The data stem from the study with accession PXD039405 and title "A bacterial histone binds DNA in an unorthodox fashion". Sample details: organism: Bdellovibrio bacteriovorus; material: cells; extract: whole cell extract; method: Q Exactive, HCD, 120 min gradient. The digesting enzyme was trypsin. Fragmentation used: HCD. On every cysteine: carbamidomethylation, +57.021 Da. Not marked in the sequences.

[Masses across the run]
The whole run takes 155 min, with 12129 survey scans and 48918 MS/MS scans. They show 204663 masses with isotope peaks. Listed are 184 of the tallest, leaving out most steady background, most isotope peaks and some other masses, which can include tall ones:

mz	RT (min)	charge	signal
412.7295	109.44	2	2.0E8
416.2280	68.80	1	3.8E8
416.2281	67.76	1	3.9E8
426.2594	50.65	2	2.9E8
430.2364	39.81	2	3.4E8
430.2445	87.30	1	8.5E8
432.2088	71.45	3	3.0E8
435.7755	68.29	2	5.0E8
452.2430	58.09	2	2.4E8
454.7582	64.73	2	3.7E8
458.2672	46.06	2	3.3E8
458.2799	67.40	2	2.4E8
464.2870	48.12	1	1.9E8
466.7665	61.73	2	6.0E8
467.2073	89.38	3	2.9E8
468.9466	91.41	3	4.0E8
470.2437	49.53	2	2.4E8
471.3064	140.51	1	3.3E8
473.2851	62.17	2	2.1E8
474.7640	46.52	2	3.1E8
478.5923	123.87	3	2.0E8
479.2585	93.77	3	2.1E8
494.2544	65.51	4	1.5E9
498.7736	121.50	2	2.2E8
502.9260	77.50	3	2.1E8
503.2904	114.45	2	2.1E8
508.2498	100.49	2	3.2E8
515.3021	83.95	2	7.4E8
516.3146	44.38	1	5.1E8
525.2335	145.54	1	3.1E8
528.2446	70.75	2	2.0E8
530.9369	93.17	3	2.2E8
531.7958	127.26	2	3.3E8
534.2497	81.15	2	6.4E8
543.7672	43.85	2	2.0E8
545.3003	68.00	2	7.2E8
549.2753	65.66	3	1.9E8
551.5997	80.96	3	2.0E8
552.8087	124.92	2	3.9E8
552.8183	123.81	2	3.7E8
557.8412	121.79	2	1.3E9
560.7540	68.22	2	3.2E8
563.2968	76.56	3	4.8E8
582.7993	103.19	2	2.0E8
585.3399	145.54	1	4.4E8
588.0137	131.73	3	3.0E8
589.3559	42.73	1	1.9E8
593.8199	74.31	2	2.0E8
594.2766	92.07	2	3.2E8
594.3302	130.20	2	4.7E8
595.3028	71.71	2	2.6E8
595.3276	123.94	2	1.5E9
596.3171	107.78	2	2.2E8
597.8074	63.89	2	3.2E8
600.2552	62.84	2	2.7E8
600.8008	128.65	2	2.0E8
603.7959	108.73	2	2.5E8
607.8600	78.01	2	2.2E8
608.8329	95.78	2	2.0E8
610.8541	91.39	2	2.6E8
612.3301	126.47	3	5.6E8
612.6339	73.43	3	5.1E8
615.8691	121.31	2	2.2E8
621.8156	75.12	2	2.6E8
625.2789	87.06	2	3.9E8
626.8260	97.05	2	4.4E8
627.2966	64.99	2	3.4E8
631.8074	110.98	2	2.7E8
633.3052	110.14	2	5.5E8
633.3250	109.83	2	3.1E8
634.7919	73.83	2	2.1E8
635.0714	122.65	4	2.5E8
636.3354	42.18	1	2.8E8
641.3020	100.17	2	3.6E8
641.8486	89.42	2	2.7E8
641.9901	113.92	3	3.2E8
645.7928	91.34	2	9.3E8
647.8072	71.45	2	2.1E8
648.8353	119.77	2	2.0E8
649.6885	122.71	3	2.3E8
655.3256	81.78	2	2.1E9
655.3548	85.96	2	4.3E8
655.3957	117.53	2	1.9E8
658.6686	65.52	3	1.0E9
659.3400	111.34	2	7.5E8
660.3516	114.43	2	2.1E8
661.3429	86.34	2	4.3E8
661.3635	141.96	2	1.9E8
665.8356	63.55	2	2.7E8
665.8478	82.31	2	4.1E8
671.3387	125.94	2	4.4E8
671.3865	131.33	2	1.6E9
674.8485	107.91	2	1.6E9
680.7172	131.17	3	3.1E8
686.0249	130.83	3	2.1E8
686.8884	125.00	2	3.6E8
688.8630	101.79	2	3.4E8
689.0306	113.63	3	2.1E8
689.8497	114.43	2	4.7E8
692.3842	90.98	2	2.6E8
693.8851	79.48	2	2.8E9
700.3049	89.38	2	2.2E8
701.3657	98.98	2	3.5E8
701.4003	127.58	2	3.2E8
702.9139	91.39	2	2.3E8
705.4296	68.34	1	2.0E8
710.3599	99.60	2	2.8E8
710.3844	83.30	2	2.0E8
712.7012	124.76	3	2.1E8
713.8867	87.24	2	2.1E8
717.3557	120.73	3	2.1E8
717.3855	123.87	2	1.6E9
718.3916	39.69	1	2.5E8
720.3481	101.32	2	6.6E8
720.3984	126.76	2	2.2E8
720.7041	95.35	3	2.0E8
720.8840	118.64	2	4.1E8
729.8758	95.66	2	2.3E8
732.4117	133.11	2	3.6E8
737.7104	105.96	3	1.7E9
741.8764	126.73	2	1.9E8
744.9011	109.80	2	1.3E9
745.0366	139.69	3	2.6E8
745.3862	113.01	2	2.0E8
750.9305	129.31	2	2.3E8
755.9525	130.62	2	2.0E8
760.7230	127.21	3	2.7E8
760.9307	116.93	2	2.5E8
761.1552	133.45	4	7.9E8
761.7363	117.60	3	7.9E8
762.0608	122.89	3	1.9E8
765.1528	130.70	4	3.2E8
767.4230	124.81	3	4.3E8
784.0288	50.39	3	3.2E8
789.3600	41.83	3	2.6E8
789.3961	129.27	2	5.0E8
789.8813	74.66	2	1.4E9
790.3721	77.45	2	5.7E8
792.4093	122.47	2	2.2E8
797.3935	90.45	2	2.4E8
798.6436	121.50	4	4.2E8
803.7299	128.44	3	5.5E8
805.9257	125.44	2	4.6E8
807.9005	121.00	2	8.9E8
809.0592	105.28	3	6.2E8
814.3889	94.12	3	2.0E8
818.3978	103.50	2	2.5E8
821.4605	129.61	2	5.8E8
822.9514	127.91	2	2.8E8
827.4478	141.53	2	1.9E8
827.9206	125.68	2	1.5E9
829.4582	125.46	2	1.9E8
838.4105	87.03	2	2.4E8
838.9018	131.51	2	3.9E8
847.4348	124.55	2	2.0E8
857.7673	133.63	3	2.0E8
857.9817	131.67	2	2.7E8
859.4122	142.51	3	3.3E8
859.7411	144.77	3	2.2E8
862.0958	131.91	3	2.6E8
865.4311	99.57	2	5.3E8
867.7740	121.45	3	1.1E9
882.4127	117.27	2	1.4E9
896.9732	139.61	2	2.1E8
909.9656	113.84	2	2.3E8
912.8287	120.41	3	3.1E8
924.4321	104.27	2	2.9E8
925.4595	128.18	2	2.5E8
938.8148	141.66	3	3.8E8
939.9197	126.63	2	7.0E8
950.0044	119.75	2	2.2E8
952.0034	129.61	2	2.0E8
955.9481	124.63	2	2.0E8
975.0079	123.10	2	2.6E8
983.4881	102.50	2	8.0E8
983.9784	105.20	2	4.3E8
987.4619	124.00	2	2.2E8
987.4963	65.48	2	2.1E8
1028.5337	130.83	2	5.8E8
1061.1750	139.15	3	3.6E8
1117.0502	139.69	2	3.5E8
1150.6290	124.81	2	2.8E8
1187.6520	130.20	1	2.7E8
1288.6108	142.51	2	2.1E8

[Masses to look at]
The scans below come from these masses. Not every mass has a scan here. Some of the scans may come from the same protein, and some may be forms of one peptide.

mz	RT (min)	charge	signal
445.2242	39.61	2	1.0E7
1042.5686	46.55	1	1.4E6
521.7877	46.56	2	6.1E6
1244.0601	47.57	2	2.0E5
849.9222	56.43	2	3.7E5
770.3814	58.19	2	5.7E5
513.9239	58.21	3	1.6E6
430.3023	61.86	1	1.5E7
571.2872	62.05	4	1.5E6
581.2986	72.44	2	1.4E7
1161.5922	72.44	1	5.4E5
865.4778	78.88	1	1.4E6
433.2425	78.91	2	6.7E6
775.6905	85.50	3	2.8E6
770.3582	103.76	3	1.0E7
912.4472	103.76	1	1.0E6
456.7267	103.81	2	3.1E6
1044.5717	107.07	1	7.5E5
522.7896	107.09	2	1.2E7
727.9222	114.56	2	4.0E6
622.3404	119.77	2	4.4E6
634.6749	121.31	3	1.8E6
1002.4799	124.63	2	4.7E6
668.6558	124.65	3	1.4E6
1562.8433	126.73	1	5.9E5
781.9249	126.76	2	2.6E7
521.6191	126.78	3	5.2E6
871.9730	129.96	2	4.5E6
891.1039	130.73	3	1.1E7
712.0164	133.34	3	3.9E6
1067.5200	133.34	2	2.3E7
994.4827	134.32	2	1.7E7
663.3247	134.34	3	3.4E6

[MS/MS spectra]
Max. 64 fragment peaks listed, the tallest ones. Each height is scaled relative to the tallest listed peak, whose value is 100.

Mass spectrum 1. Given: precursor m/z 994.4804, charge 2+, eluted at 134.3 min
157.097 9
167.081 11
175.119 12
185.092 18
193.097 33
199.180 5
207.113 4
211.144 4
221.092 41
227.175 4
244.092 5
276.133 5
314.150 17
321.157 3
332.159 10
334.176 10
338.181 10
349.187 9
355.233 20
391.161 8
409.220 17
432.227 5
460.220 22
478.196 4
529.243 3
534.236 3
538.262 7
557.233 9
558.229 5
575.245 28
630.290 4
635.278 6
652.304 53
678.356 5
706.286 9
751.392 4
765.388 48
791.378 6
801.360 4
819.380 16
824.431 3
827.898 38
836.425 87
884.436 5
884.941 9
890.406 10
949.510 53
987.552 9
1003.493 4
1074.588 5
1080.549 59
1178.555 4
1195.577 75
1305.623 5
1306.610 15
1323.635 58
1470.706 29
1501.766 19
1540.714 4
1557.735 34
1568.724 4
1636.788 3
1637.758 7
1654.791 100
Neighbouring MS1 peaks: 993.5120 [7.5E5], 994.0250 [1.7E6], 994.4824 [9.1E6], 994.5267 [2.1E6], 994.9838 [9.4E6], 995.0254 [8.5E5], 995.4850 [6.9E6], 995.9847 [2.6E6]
Top hit: GYLPSFQDMLAINEAYR - 0.99
From: Lipoprotein (Bd3070, Q6MIS8)
Identified fragments: {"1654.79": "y14", "836.43": "y7", "1195.58": "y10", "1080.55": "y9", "1323.64": "y11", "949.51": "y8", "652.30": "y5", "765.39": "y6", "221.09": "b2", "827.90": "y14^2", "1557.74": "y13", "193.10": "a2", "1470.71": "y12", "575.25": "int. PSFQD", "460.22": "int. PSFQ", "185.09": "int. PS", "409.22": "y3", "314.15": "int. PSF-18", "819.38": "y14-17^2", "1306.61": "y11-17", "175.12": "y1", "167.08": "int. PS-18", "890.41": "b8-18", "338.18": "y2", "332.16": "int. PSF", "334.18": "b3", "157.10": "int. PS-28", "706.29": "int. PSFQDM", "884.94": "y15^2 isotope", "391.16": "int. FQD", "538.26": "y4", "1637.76": "y14-17", "635.28": "y5-17", "884.44": "y15^2", "276.13": "int. FQ", "244.09": "int. QD", "1305.62": "y11-18", "1540.71": "y13-17", "478.20": "int. SFQD", "1178.56": "y10-17", "211.14": "int. LP", "1636.79": "y14-18", "321.16": "y2-17"}

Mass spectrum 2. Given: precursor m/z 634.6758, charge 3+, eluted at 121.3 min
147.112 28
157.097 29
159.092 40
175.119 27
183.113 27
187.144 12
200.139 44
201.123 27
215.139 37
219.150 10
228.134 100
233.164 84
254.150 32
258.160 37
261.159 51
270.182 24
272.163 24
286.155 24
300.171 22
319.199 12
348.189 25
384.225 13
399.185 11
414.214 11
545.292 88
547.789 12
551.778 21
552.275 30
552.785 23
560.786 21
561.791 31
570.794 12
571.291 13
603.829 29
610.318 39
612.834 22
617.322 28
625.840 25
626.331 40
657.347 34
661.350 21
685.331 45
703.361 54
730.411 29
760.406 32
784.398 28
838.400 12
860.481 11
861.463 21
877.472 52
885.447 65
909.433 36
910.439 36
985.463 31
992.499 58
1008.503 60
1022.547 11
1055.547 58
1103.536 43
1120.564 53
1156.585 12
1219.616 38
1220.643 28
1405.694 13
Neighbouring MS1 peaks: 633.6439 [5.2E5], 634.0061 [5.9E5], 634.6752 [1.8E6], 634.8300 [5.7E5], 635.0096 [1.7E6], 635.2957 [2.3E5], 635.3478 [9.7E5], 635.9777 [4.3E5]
Top hit: GVLNIWVQDFGKPETAK - 0.99
From: Dipeptidyl anminopeptidase (Bd2519, Q6MK90)
Identified fragments: {"545.29": "y5", "1008.50": "b9-17", "992.50": "y9", "703.36": "y12^2", "1120.56": "y10", "877.47": "y8", "200.14": "y2-18", "1103.54": "y10-17", "159.09": "W immonium", "610.32": "y11^2", "1219.62": "y11", "552.28": "y10-17^2", "730.41": "y7", "157.10": "b2", "147.11": "y1", "201.12": "y2-17", "270.18": "b3", "551.78": "y10-18^2", "560.79": "y10^2", "384.23": "b4", "1405.69": "y12", "319.20": "y3", "414.21": "int. NIW", "399.19": "int. PETA"}

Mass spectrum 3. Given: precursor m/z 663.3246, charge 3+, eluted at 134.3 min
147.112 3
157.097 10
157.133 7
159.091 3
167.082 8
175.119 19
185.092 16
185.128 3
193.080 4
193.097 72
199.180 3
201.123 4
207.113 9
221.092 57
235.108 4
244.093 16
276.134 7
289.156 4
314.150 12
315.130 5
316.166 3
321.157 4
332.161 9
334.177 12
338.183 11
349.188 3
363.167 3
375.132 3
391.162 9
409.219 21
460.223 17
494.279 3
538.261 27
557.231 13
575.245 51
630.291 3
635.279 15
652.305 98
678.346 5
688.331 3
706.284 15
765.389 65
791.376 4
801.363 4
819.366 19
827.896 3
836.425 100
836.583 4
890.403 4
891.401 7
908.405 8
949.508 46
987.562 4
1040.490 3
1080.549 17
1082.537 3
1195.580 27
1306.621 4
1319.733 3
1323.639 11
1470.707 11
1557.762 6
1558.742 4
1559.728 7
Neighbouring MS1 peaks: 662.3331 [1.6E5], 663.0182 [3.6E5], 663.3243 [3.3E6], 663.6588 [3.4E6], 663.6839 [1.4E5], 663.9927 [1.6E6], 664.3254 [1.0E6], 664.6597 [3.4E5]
Same neutral mass as scan 1, at another charge and at about the same time. Recurring here: that scan's y6, y7, y8, y9, y10, y11, y12 and y14^2.
Top hit: GYLPSFQDMLAINEAYR - 0.99
From: Lipoprotein (Bd3070, Q6MIS8)
Identified fragments: {"836.43": "y7", "652.31": "y5", "193.10": "a2", "765.39": "y6", "221.09": "b2", "575.25": "int. PSFQD", "949.51": "y8", "538.26": "y4", "1195.58": "y10", "409.22": "y3", "175.12": "y1", "1080.55": "y9", "185.09": "int. PS", "244.09": "int. QD", "635.28": "y5-17", "706.28": "int. PSFQDM", "314.15": "int. PSF-18", "334.18": "b3", "338.18": "y2", "1323.64": "y11", "1470.71": "y12", "157.10": "int. PS-28", "391.16": "int. FQD", "332.16": "int. PSF", "207.11": "int. SF-28", "167.08": "int. PS-18", "908.41": "b8", "157.13": "int. LA-28", "276.13": "int. FQ", "315.13": "int. NEA", "321.16": "y2-17", "1306.62": "y11-17", "235.11": "int. SF", "890.40": "b8-18", "316.17": "b3-18", "827.90": "y14^2", "185.13": "int. LA", "375.13": "int. QDM", "363.17": "int. SFQ"}

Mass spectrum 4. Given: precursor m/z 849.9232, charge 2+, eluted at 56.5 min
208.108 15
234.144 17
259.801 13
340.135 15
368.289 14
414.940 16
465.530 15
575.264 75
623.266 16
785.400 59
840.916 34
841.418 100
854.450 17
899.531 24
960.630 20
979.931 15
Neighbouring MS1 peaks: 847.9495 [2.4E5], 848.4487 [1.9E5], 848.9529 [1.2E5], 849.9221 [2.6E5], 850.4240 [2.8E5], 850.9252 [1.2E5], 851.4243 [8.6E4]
Top hit: QPMTVDNKPLPDESK - 0.60
From: Lipoprotein (Bd3070, Q6MIS8), if the peptide is right
Identified fragments: {"841.42": "prec-17^2", "575.26": "y5", "785.40": "y7", "840.92": "prec-18^2", "234.14": "y2", "208.11": "b2-18", "340.14": "b3-17"}

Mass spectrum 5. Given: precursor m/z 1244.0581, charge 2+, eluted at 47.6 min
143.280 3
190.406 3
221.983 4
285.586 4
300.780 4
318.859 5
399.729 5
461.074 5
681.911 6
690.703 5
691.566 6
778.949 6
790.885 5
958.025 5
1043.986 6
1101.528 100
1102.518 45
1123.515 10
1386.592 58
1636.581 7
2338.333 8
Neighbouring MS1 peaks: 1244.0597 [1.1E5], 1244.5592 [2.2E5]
Top hit: unassigned

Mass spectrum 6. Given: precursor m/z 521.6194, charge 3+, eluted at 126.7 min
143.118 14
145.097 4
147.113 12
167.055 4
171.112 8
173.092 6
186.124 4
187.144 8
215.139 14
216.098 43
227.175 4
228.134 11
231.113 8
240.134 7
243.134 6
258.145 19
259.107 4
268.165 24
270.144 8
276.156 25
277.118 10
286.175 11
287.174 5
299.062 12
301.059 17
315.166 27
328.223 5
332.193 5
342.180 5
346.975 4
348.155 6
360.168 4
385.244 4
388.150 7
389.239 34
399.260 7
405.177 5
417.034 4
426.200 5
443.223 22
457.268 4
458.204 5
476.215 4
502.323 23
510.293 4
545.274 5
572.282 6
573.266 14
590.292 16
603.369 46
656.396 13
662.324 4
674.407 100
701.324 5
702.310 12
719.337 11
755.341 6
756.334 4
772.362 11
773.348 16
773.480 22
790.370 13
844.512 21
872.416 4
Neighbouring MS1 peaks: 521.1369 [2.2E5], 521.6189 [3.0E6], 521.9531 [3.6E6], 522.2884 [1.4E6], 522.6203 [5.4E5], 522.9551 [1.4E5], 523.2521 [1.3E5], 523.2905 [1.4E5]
Top hit: TNVQFEAVATLLEK - 0.99
From: Lipoprotein (Bd3070, Q6MIS8)
Identified fragments: {"674.41": "y6", "603.37": "y5", "216.10": "b2", "389.24": "y3", "315.17": "b3", "276.16": "y2", "268.17": "int. ATL-18", "502.32": "y4", "443.22": "b4", "773.48": "y7", "844.51": "y8", "258.15": "y2-18", "590.29": "b5", "773.35": "b7-17", "573.27": "b5-17", "143.12": "int. AV-28", "215.14": "int. TL", "656.40": "y6-18", "790.37": "b7", "702.31": "b6-17", "147.11": "y1", "719.34": "b6", "228.13": "int. VQ", "772.36": "b7-18", "286.18": "int. ATL", "277.12": "int. FE", "171.11": "int. AV", "187.14": "int. TL-28", "399.26": "int. ATLL", "243.13": "int. LE", "572.28": "b5-18", "173.09": "int. AT", "348.16": "int. FEA", "405.18": "int. QFE", "426.20": "b4-17", "328.22": "int. TLL", "701.32": "b6-18", "287.17": "a3", "227.18": "int. LL", "259.11": "int. FE-18", "385.24": "int. VATL", "145.10": "int. AT-28", "872.42": "b8-17", "476.22": "int. QFEA", "457.27": "int. TLLE"}

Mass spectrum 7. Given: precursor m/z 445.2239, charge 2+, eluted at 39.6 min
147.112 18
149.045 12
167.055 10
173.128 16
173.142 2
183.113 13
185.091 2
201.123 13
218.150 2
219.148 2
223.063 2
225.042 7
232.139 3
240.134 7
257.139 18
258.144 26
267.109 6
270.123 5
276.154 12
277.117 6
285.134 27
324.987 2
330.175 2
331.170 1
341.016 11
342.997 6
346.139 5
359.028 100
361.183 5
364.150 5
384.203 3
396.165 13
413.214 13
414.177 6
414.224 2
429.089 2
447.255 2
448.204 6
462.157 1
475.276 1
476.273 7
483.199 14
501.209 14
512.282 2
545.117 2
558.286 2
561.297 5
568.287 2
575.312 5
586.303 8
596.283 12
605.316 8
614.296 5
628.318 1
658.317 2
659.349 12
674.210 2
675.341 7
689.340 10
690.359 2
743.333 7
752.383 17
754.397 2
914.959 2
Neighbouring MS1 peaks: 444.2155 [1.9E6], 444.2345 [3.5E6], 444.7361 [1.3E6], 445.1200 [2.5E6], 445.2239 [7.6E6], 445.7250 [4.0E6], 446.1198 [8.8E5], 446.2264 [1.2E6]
Top hit: HFESIEK - 0.99
From: Dipeptidyl anminopeptidase (Bd2519, Q6MK90)
Identified fragments: {"285.13": "b2", "258.14": "y2-18", "147.11": "y1", "257.14": "a2", "752.38": "y6", "483.20": "b4-18", "501.21": "b4", "396.17": "b3-18", "276.15": "y2", "596.28": "b5-18", "605.32": "y5", "476.27": "y4", "743.33": "b6", "414.18": "b3", "346.14": "int. FES-18", "614.30": "b5", "364.15": "int. FES"}

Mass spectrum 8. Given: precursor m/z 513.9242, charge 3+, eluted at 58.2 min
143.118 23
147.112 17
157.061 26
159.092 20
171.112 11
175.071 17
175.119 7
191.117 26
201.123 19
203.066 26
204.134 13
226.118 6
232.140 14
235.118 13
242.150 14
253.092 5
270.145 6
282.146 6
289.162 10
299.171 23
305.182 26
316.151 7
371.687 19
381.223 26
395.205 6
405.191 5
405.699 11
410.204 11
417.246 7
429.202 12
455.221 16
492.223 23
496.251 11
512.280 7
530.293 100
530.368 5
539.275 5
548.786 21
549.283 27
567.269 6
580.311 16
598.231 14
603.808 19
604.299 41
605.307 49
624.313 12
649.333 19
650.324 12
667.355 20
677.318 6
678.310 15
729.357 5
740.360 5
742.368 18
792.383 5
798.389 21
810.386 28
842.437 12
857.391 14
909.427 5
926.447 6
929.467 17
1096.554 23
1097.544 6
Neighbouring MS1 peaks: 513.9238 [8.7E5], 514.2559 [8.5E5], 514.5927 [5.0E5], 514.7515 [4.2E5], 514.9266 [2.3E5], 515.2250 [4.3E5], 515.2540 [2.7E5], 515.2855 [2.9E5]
Top hit: SDIQGLQMHPQTGK - 0.99
From: Dipeptidyl anminopeptidase (Bd2519, Q6MK90)
Identified fragments: {"530.29": "y5", "604.30": "y11-17^2", "549.28": "y10^2 isotope", "305.18": "y3", "203.07": "b2", "1096.55": "y10", "143.12": "int. GL-28", "299.17": "int. IQG", "548.79": "y10^2", "798.39": "y7", "667.36": "y6", "649.33": "y6-18", "603.81": "y11-18^2", "742.37": "b7", "147.11": "y1", "175.07": "a2", "455.22": "y8-17^2", "242.15": "int. IQ", "204.13": "y2", "235.12": "int. HP", "650.32": "y6-17", "171.11": "int. GL", "316.15": "b3", "512.28": "y5-18", "926.45": "y8", "226.12": "int. PQ", "909.43": "y8-17"}
Likely interfering peptide: AFWQDPHK/2 at m/z 514.75, with y3 381.22, b3 405.19, y4 496.25, y5 624.31, y6 810.39

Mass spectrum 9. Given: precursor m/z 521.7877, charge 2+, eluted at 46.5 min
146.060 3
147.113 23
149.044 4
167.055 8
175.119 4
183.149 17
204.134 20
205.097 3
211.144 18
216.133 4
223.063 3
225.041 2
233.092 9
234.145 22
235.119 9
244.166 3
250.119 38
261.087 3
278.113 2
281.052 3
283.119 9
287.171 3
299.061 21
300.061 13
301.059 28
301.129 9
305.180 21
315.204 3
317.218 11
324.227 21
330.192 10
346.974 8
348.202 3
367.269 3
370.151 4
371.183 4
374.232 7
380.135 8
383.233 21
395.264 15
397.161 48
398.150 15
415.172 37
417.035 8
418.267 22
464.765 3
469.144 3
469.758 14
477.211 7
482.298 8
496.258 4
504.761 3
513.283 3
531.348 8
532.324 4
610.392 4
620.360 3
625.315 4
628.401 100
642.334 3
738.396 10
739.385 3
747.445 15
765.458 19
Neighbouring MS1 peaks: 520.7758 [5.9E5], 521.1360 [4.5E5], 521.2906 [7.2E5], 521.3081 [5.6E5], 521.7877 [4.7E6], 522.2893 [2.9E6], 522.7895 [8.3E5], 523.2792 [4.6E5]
Top hit: NYHPILASK - 0.99
From: Dipeptidyl anminopeptidase (Bd2519, Q6MK90)
Identified fragments: {"628.40": "y6", "397.16": "b3-18", "250.12": "a2", "415.17": "b3", "147.11": "y1", "418.27": "y4", "234.15": "y2", "305.18": "y3", "324.23": "int. PIL", "383.23": "y7^2", "765.46": "y7", "211.14": "int. PI", "183.15": "int. PI-28", "395.26": "int. PILA", "747.45": "y7-18", "398.15": "b3-17", "738.40": "b6", "301.13": "int. YH", "235.12": "int. HP", "482.30": "int. PILAS", "531.35": "y5", "374.23": "y7-18^2", "625.32": "b5", "610.39": "y6-18", "216.13": "y2-18", "287.17": "y3-18", "464.77": "y8^2", "261.09": "b2-17", "348.20": "int. HPI", "278.11": "b2"}

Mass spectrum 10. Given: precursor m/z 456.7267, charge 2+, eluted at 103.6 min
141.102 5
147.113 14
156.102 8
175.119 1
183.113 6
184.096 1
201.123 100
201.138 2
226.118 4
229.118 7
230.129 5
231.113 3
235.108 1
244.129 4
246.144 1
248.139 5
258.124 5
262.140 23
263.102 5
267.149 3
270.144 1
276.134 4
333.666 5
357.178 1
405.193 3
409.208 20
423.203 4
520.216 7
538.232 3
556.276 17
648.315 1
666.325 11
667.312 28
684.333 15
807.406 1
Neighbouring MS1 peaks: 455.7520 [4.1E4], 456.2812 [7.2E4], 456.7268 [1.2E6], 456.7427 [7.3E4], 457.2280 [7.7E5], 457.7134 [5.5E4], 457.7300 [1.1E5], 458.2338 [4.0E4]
Top hit: DIQFFDK - 0.99
From: Dipeptidyl anminopeptidase (Bd2519, Q6MK90)
Identified fragments: {"201.12": "a2", "667.31": "y5-17", "262.14": "y2", "409.21": "y3", "556.28": "y4", "684.33": "y5", "147.11": "y1", "666.33": "y5-18", "229.12": "b2", "333.67": "y5-18^2", "263.10": "int. FD", "248.14": "int. QF-28", "244.13": "y2-18", "423.20": "int. QFF", "276.13": "int. QF", "538.23": "int. QFFD", "235.11": "int. FD-28", "357.18": "b3"}

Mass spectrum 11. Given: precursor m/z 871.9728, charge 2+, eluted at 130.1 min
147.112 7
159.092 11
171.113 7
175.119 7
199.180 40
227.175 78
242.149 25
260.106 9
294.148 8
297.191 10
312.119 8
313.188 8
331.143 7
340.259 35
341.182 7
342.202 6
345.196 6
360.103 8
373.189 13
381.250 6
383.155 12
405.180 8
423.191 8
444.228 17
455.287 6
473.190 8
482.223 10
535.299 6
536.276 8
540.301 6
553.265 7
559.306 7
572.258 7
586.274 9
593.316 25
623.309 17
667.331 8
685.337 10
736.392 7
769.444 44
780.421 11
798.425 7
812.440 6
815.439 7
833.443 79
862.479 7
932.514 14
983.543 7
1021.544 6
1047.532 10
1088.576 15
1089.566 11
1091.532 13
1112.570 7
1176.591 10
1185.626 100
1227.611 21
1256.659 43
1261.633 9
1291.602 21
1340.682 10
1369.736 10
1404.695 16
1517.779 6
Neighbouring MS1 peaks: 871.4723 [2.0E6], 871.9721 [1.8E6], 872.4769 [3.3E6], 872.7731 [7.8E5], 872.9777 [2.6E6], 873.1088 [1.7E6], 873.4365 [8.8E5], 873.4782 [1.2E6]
Top hit: no reliable match

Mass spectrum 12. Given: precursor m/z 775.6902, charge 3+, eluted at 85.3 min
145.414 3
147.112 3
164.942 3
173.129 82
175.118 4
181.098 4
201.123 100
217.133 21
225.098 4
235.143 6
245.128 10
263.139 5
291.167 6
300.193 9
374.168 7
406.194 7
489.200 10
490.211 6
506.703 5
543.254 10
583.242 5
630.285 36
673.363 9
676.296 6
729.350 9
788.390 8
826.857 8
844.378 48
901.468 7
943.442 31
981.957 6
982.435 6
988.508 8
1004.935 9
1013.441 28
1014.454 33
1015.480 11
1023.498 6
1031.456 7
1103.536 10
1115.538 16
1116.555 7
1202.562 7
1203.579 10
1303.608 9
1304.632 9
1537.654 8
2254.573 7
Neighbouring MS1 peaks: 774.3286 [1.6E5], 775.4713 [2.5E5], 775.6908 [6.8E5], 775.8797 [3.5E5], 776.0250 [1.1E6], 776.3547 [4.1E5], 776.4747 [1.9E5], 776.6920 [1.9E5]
Top hit: TVVPFEDSM(ox)TSTAVDVSHDGSK - 0.99
From: Dipeptidyl anminopeptidase (Bd2519, Q6MK90)
Identified fragments: {"201.12": "b2", "173.13": "a2", "844.38": "y8", "630.29": "y6", "943.44": "y9", "1013.44": "y19^2", "217.13": "int. PF-28", "1115.54": "y11", "245.13": "int. PF", "489.20": "int. PFED", "543.25": "y5", "673.36": "b6", "1303.61": "y13", "1004.94": "y19-17^2", "300.19": "b3", "729.35": "y7", "1537.65": "y15", "826.86": "y16^2", "788.39": "b7", "1202.56": "y12", "374.17": "int. PFE", "406.19": "y4", "291.17": "y3", "225.10": "int. SH", "147.11": "y1"}

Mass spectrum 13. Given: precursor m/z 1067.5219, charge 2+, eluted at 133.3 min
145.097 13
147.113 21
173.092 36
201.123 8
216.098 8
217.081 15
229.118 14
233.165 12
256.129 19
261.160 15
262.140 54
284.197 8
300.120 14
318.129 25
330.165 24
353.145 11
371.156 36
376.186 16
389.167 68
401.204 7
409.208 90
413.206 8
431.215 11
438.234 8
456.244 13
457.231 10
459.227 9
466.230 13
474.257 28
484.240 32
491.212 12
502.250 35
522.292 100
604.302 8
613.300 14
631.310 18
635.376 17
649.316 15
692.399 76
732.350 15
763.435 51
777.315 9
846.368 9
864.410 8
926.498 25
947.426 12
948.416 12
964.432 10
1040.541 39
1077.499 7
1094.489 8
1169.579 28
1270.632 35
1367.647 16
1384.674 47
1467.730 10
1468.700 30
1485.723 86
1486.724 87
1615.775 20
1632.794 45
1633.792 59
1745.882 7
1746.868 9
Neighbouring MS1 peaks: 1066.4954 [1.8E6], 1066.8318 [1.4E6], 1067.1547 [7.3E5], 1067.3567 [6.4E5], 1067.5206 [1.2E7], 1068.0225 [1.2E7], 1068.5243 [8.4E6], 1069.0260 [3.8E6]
Top hit: ATTDLFTNTENYAGIIFDK - 0.99
From: Dipeptidyl anminopeptidase (Bd2519, Q6MK90)
Identified fragments: {"522.29": "y4", "409.21": "y3", "1486.72": "y13 isotope", "1485.72": "y13", "692.40": "y6", "389.17": "b4", "1633.79": "y14 isotope", "262.14": "y2", "763.44": "y7", "1384.67": "y12", "1632.79": "y14", "1040.54": "y9", "173.09": "b2", "371.16": "b4-18", "1270.63": "y11", "502.25": "b5", "484.24": "b5-18", "1468.70": "y13-17", "474.26": "a5", "1169.58": "y10", "318.13": "int. TTD", "926.50": "y8", "330.17": "int. TDL", "147.11": "y1", "1615.78": "y14-17", "256.13": "b3-18", "631.31": "b6-18", "635.38": "y5", "376.19": "int. DLF", "1367.65": "y12-17", "217.08": "int. TD", "649.32": "b6", "261.16": "int. LF", "732.35": "b7-18", "229.12": "int. DL", "300.12": "int. TTD-18", "145.10": "a2", "233.17": "int. LF-28", "431.22": "int. TTDL", "864.41": "b8", "201.12": "int. DL-28", "216.10": "int. TN", "284.20": "int. GII", "1745.88": "y15"}

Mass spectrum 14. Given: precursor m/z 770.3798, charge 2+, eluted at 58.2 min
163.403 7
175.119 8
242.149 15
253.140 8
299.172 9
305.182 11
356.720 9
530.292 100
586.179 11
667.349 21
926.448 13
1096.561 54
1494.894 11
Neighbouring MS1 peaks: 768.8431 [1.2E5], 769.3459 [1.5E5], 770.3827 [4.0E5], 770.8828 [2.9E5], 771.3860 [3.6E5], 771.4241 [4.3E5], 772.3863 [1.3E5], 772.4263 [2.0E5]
Same neutral mass as scan 8, in a different charge state and at about the same time. Recurring here: scan 8's y3, y5, y6, y8 and y10.
Top hit: SDIQGLQMHPQTGK - 0.90
From: Dipeptidyl anminopeptidase (Bd2519, Q6MK90)
Identified fragments: {"530.29": "y5", "1096.56": "y10", "667.35": "y6", "242.15": "int. IQ", "926.45": "y8", "305.18": "y3", "299.17": "int. IQG"}

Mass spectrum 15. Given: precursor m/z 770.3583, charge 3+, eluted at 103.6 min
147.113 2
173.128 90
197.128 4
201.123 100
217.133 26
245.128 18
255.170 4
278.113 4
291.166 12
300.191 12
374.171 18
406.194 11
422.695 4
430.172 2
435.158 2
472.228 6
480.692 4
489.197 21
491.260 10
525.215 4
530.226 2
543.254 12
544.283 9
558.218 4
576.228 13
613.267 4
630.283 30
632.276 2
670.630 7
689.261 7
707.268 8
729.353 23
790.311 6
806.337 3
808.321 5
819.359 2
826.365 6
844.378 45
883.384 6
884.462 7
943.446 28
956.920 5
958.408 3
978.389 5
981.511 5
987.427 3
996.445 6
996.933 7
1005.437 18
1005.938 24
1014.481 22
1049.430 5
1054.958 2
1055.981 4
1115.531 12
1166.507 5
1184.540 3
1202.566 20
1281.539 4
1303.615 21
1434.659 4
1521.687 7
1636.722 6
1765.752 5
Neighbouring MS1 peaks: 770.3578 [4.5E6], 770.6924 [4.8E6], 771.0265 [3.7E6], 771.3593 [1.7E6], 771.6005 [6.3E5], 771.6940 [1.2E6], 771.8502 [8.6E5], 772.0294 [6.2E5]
Against scan 12, the neutral mass is about 16.00 Da lighter. Shared peaks include scan 12's y5, y6, y7, y8, y9, y11, y12 and y13. Moved by the same mass, divided by the ion's charge: scan 12's y15 to 1521.69, y19^2 to 1005.44.
Top hit: TVVPFEDSMTSTAVDVSHDGSK - 0.99
From: Dipeptidyl anminopeptidase (Bd2519, Q6MK90)
Identified fragments: {"201.12": "b2", "173.13": "a2", "844.38": "y8", "630.28": "y6", "943.45": "y9", "217.13": "int. PF-28", "1005.94": "y19^2 isotope", "729.35": "y7", "1014.48": "y10", "1303.62": "y13", "489.20": "int. PFED", "1202.57": "y12", "374.17": "int. PFE", "245.13": "int. PF", "1005.44": "y19^2", "576.23": "int. PFEDS", "300.19": "b3", "1115.53": "y11", "543.25": "y5", "291.17": "y3", "406.19": "y4", "707.27": "int. PFEDSM", "1521.69": "y15", "670.63": "y19^3", "996.93": "y19-17^2", "1636.72": "y16", "826.37": "y8-18", "996.45": "y19-18^2", "883.38": "y17^2", "472.23": "y9^2", "1765.75": "y17", "956.92": "y18^2", "1434.66": "y14", "422.70": "y8^2", "197.13": "int. VP", "1184.54": "y12-18", "147.11": "y1", "435.16": "int. DSMT"}

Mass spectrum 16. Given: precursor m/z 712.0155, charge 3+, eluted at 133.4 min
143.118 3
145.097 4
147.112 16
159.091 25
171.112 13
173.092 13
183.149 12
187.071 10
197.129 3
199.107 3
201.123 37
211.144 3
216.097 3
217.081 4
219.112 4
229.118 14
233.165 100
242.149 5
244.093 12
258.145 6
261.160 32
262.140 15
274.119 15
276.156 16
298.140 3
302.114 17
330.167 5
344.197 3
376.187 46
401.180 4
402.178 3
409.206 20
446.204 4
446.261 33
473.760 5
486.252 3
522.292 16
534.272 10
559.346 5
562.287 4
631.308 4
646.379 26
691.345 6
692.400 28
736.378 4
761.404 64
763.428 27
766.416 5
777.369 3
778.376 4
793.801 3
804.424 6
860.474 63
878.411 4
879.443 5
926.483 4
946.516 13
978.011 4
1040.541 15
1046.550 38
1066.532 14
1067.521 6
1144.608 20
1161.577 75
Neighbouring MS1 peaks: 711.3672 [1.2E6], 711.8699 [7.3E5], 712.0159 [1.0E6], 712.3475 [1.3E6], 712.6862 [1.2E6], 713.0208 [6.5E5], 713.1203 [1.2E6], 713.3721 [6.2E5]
The same neutral mass as scan 13, in a different charge state and at about the same time. The peaks in common include scan 13's y1, y2, y3, y4, y6, y7, y8 and y9.
Top hit: ATTDLFTNTENYAGIIFDK - 0.99
From: Dipeptidyl anminopeptidase (Bd2519, Q6MK90)
Identified fragments: {"692.40": "y6", "763.43": "y7", "409.21": "y3", "522.29": "y4", "147.11": "y1", "1040.54": "y9", "262.14": "y2", "173.09": "b2", "1067.52": "prec^2", "145.10": "a2", "926.48": "y8", "631.31": "b6-18"}
Likely interfering peptide: FLDWVDSIGLEK/2 at m/z 711.37, with b2 261.16, y2 276.16, b3 376.19, y4 446.26, y5 559.35, y6 646.38, y7 761.40, y8 860.47, y9 1046.55, y10 1161.58

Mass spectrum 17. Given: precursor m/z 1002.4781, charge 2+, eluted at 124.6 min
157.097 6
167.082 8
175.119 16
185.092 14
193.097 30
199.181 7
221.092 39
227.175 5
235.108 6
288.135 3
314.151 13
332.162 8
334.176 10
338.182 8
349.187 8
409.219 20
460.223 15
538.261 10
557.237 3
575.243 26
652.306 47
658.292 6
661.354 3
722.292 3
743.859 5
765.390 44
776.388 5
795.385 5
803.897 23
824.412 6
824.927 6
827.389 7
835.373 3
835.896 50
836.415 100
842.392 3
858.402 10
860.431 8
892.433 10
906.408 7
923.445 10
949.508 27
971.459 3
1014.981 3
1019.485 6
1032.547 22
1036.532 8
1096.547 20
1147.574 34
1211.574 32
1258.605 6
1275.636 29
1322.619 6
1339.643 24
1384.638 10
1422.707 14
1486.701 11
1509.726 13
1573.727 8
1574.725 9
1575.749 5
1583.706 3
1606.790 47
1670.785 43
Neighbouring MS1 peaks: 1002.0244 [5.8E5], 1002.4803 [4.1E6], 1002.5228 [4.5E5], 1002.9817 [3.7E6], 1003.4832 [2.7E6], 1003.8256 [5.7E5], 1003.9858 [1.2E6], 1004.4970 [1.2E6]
Relative to scan 3, this peptide measures about 15.99 Da heavier. The peaks in common include that scan's b3, y1, y2, y3, y4, y5, y6 and y8. Moved by the same mass, divided by the ion's charge: that scan's y9 to 1096.55, y10 to 1211.57, y11 to 1339.64, y12 to 1486.70, y14^2 to 835.90.
Top hit: GYLPSFQDM(ox)LAINEAYR - 0.99
From: Lipoprotein (Bd3070, Q6MIS8)
Identified fragments: {"835.90": "y14^2", "1606.79": "y14-64", "652.31": "y5", "765.39": "y6", "1670.79": "y14", "221.09": "b2", "1147.57": "y10-64", "1211.57": "y10", "193.10": "a2", "1275.64": "y11-64", "949.51": "y8", "575.24": "int. PSFQD", "1339.64": "y11", "803.90": "y14-64^2", "1032.55": "y9-64", "1096.55": "y9", "409.22": "y3", "175.12": "y1", "460.22": "int. PSFQ", "185.09": "int. PS", "1422.71": "y12-64", "314.15": "int. PSF-18", "1509.73": "y13-64", "1486.70": "y12", "538.26": "y4", "334.18": "b3", "892.43": "y15^2", "1574.73": "y13 isotope", "332.16": "int. PSF", "338.18": "y2", "1573.73": "y13", "167.08": "int. PS-18", "827.39": "y14-17^2", "235.11": "int. SF", "157.10": "int. PS-28", "743.86": "y12^2"}

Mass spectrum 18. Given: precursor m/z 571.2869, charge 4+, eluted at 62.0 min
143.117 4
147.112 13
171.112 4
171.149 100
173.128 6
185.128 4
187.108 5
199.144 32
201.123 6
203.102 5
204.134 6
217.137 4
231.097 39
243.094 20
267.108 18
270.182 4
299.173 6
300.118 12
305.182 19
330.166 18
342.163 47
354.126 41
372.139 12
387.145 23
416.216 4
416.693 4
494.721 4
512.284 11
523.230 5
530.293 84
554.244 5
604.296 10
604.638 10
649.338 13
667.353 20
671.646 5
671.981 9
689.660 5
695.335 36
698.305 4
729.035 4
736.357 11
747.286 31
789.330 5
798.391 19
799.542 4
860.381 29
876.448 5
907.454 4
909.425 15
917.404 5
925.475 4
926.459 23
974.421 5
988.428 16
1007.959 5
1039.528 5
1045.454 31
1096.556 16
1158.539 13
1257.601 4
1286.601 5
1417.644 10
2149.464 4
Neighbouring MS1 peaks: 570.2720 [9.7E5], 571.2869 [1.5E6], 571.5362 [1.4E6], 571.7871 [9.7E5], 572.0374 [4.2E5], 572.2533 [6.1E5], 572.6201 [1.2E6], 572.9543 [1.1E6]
Against scan 8, the neutral mass is about 742.37 Da heavier. The peaks in common include scan 8's y1, y2, y3, y5, y6, y7, y8 and y10.
Top hit: VVASDDRSDIQGLQMHPQTGK - 0.99
From: Dipeptidyl anminopeptidase (Bd2519, Q6MK90)
Identified fragments: {"171.15": "a2", "530.29": "y5", "695.34": "y19^3", "199.14": "b2", "926.46": "y8", "667.35": "y6", "305.18": "y3", "798.39": "y7", "1096.56": "y10", "909.43": "y8-17", "147.11": "y1", "649.34": "y6-18", "512.28": "y5-18", "604.30": "y16^3", "671.98": "y18^3 isotope", "204.13": "y2", "299.17": "int. IQG", "187.11": "y2-17", "1039.53": "y9", "671.65": "y18^3", "171.11": "int. VA", "143.12": "int. VA-28", "416.22": "y4-17", "270.18": "b3"}

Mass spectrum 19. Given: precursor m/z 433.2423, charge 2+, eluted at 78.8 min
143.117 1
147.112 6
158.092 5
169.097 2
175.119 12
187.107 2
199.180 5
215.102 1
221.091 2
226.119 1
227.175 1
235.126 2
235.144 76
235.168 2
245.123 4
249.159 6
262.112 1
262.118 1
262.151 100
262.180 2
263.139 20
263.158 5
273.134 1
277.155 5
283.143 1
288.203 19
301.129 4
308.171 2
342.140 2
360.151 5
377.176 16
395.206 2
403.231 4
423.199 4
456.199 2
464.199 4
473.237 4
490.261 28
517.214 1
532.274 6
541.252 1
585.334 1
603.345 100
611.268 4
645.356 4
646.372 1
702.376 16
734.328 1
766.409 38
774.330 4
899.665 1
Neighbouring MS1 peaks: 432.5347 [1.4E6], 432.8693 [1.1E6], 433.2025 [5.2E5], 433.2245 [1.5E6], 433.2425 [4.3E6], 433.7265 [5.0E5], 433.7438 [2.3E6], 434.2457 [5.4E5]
Top hit: VYLLDSR - 0.99
From: Dipeptidyl anminopeptidase (Bd2519, Q6MK90)
Identified fragments: {"262.15": "y2", "603.35": "y5", "235.14": "a2", "766.41": "y6", "490.26": "y4", "263.14": "b2", "377.18": "y3", "175.12": "y1", "249.16": "int. YL-28", "158.09": "y1-17", "360.15": "y3-17", "277.16": "int. YL", "199.18": "int. LL-28", "473.24": "y4-17", "245.12": "y2-17", "227.18": "int. LL", "585.33": "y5-18"}
Likely interfering peptide: YGIEDIR/2 at m/z 433.22, with b2 221.09, y2 288.20, y3 403.23, y4 532.27, y5 645.36, y6 702.38

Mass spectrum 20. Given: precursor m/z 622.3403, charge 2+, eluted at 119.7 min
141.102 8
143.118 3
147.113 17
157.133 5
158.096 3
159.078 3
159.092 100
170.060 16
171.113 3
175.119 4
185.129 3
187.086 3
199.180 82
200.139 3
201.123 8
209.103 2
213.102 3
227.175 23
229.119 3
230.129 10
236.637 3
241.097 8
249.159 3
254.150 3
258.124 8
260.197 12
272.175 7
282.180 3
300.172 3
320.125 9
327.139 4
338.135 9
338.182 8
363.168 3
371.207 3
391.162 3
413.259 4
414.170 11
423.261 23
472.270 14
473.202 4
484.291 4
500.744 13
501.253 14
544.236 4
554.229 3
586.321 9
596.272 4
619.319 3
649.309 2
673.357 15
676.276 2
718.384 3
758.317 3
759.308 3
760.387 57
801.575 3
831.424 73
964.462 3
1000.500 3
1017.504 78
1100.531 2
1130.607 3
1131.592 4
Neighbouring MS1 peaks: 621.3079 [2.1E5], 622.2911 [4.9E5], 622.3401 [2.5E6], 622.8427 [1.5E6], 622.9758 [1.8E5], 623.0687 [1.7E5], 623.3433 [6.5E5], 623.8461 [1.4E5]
Top hit: LLWASSYYLK - 0.99
From: Dipeptidyl anminopeptidase (Bd2519, Q6MK90)
Identified fragments: {"159.09": "W immonium", "199.18": "a2", "1017.50": "y8", "831.42": "y7", "760.39": "y6", "423.26": "y3", "227.18": "b2", "147.11": "y1", "673.36": "y5", "500.74": "y8-17^2", "260.20": "y2", "230.13": "int. WA-28", "338.14": "int. SSY", "586.32": "y4", "320.13": "int. SSY-18", "258.12": "int. WA", "272.18": "int. LW-28", "484.29": "b4", "413.26": "b3", "300.17": "int. LW", "159.08": "int. AS", "371.21": "int. LWA"}

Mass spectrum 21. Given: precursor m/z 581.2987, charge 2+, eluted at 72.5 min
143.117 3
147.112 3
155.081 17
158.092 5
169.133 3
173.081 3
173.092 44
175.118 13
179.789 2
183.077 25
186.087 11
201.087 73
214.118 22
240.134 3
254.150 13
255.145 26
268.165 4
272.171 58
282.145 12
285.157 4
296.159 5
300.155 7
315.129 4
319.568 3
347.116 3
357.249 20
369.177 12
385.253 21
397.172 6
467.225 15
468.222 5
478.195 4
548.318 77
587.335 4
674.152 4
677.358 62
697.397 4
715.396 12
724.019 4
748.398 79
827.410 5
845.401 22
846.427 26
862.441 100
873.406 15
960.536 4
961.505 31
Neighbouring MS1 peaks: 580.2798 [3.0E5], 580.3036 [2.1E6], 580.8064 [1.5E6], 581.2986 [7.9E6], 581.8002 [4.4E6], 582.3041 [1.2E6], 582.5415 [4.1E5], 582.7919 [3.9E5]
Top hit: EAVNAEYIPR - 0.99
From: Dipeptidyl anminopeptidase (Bd2519, Q6MK90)
Identified fragments: {"862.44": "y7", "748.40": "y6", "548.32": "y4", "201.09": "b2", "677.36": "y5", "272.17": "y2", "173.09": "a2", "961.51": "y8", "255.15": "y2-17", "183.08": "b2-18", "214.12": "int. VN", "385.25": "y3", "467.23": "b5-18", "175.12": "y1", "282.15": "b3-18", "186.09": "int. NA", "300.16": "b3", "397.17": "b4-17", "158.09": "y1-17", "285.16": "int. AVN", "315.13": "int. NAE", "478.20": "int. NAEY"}

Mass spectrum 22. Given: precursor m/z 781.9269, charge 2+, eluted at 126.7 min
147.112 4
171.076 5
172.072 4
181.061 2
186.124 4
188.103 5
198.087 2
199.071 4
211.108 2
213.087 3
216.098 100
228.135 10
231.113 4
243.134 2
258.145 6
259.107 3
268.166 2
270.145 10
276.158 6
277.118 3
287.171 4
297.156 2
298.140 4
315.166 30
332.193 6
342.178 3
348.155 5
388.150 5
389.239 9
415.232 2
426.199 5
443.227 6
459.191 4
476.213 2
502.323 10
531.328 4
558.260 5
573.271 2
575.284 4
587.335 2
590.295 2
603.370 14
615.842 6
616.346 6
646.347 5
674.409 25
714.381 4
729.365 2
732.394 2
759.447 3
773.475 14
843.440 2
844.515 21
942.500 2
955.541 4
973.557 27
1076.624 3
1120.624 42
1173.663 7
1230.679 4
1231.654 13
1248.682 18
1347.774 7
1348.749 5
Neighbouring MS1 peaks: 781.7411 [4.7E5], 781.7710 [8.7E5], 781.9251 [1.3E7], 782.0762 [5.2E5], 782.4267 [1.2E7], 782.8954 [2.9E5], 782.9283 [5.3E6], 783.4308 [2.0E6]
The same neutral mass as scan 6, in a different charge state and at about the same time. The peaks in common include scan 6's y1, y2, y3, y4, y5, y6, y7 and y8.
Top hit: TNVQFEAVATLLEK - 0.99
From: Lipoprotein (Bd3070, Q6MIS8)
Identified fragments: {"216.10": "b2", "1120.62": "y10", "315.17": "b3", "973.56": "y9", "674.41": "y6", "844.52": "y8", "1248.68": "y11", "603.37": "y5", "773.48": "y7", "1231.65": "y11-17", "228.14": "int. VQ", "502.32": "y4", "389.24": "y3", "276.16": "y2", "443.23": "b4", "616.35": "y11-18^2 isotope", "258.15": "y2-18", "615.84": "y11-18^2", "426.20": "b4-17", "348.16": "int. FEA", "188.10": "a2", "147.11": "y1", "1230.68": "y11-18", "287.17": "a3", "199.07": "b2-17", "298.14": "b3-17", "955.54": "y9-18", "277.12": "int. FE", "342.18": "int. NVQ", "259.11": "int. FE-18", "573.27": "b5-17", "297.16": "b3-18", "590.30": "b5", "198.09": "b2-18", "415.23": "a4", "476.21": "int. QFEA", "243.13": "int. LE"}

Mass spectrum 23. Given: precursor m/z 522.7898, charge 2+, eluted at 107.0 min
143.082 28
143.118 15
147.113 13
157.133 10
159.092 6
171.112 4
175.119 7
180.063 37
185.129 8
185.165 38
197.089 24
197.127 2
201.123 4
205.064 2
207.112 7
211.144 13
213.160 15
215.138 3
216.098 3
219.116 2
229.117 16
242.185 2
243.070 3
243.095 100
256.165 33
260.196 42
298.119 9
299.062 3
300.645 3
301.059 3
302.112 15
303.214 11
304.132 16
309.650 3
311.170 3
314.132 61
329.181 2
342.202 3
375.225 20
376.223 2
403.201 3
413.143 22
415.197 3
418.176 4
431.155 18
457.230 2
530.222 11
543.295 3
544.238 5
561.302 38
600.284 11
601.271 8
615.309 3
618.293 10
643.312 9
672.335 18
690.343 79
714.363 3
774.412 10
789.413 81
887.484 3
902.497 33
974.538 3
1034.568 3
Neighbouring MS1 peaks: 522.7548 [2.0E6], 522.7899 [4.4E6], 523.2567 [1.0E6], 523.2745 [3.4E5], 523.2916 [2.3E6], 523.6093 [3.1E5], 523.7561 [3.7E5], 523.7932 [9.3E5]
Top hit: AALVEWDLK - 0.99
From: Dipeptidyl anminopeptidase (Bd2519, Q6MK90)
Identified fragments: {"789.41": "y6", "690.34": "y5", "260.20": "y2", "561.30": "y4", "185.17": "int. LV-28", "256.17": "b3", "902.50": "y7", "143.08": "b2", "413.14": "int. EWD-18", "375.23": "y3", "672.34": "y5-18", "431.16": "int. EWD", "229.12": "int. VE", "213.16": "int. LV", "302.11": "int. WD", "147.11": "y1", "530.22": "int. VEWD", "157.13": "int. AL-28", "185.13": "int. AL", "159.09": "W immonium", "544.24": "int. EWDL", "201.12": "int. VE-28", "342.20": "int. LVE", "415.20": "int. VEW", "543.30": "y4-18", "242.19": "y2-18"}

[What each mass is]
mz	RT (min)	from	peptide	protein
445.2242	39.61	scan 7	HFESIEK	Dipeptidyl anminopeptidase (Q6MK90)
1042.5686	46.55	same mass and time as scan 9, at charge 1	NYHPILASK	Dipeptidyl anminopeptidase (Q6MK90)
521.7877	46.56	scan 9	NYHPILASK	Dipeptidyl anminopeptidase (Q6MK90)
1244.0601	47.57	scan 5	unassigned	-
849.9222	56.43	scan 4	QPMTVDNKPLPDESK (uncertain)	Lipoprotein (Q6MIS8), if the peptide is right
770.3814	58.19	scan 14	SDIQGLQMHPQTGK	Dipeptidyl anminopeptidase (Q6MK90)
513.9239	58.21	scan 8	SDIQGLQMHPQTGK	Dipeptidyl anminopeptidase (Q6MK90)
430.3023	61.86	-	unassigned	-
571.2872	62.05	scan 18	VVASDDRSDIQGLQMHPQTGK	Dipeptidyl anminopeptidase (Q6MK90)
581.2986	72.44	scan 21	EAVNAEYIPR	Dipeptidyl anminopeptidase (Q6MK90)
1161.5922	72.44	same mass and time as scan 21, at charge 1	EAVNAEYIPR	Dipeptidyl anminopeptidase (Q6MK90)
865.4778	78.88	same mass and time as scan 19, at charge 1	VYLLDSR	Dipeptidyl anminopeptidase (Q6MK90)
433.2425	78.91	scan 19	VYLLDSR	Dipeptidyl anminopeptidase (Q6MK90)
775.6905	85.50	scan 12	TVVPFEDSM(ox)TSTAVDVSHDGSK	Dipeptidyl anminopeptidase (Q6MK90)
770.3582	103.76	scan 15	TVVPFEDSMTSTAVDVSHDGSK	Dipeptidyl anminopeptidase (Q6MK90)
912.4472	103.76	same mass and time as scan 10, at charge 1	DIQFFDK	Dipeptidyl anminopeptidase (Q6MK90)
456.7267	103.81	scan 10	DIQFFDK	Dipeptidyl anminopeptidase (Q6MK90)
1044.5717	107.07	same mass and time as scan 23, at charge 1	AALVEWDLK	Dipeptidyl anminopeptidase (Q6MK90)
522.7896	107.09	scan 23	AALVEWDLK	Dipeptidyl anminopeptidase (Q6MK90)
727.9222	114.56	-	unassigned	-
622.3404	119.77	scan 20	LLWASSYYLK	Dipeptidyl anminopeptidase (Q6MK90)
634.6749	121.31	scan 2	GVLNIWVQDFGKPETAK	Dipeptidyl anminopeptidase (Q6MK90)
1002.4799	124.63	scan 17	GYLPSFQDM(ox)LAINEAYR	Lipoprotein (Q6MIS8)
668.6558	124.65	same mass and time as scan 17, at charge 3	GYLPSFQDM(ox)LAINEAYR	Lipoprotein (Q6MIS8)
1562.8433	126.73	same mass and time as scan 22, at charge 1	TNVQFEAVATLLEK	Lipoprotein (Q6MIS8)
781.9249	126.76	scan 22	TNVQFEAVATLLEK	Lipoprotein (Q6MIS8)
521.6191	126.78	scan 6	TNVQFEAVATLLEK	Lipoprotein (Q6MIS8)
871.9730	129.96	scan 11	unassigned	-
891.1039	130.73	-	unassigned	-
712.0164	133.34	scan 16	ATTDLFTNTENYAGIIFDK	Dipeptidyl anminopeptidase (Q6MK90)
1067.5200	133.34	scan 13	ATTDLFTNTENYAGIIFDK	Dipeptidyl anminopeptidase (Q6MK90)
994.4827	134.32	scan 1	GYLPSFQDMLAINEAYR	Lipoprotein (Q6MIS8)
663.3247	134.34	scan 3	GYLPSFQDMLAINEAYR	Lipoprotein (Q6MIS8)

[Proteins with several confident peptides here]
- Scans 1, 3, 6, 17 and 22: 2 peptides of Lipoprotein (Bd3070, Q6MIS8). These scans cover residues 426-439 and 453-469 of its 509 residues. Scan 4 may belong here too.
- Scans 2, 7, 8, 9, 10, 12, 13, 14, 15, 16, 18, 19, 20, 21 and 23: 12 peptides of Dipeptidyl anminopeptidase (Bd2519, Q6MK90). These scans cover residues 27-36, 65-81, 174-201, 224-252, 257-265, 271-301, 303-309 and 314-320 of its 659 residues.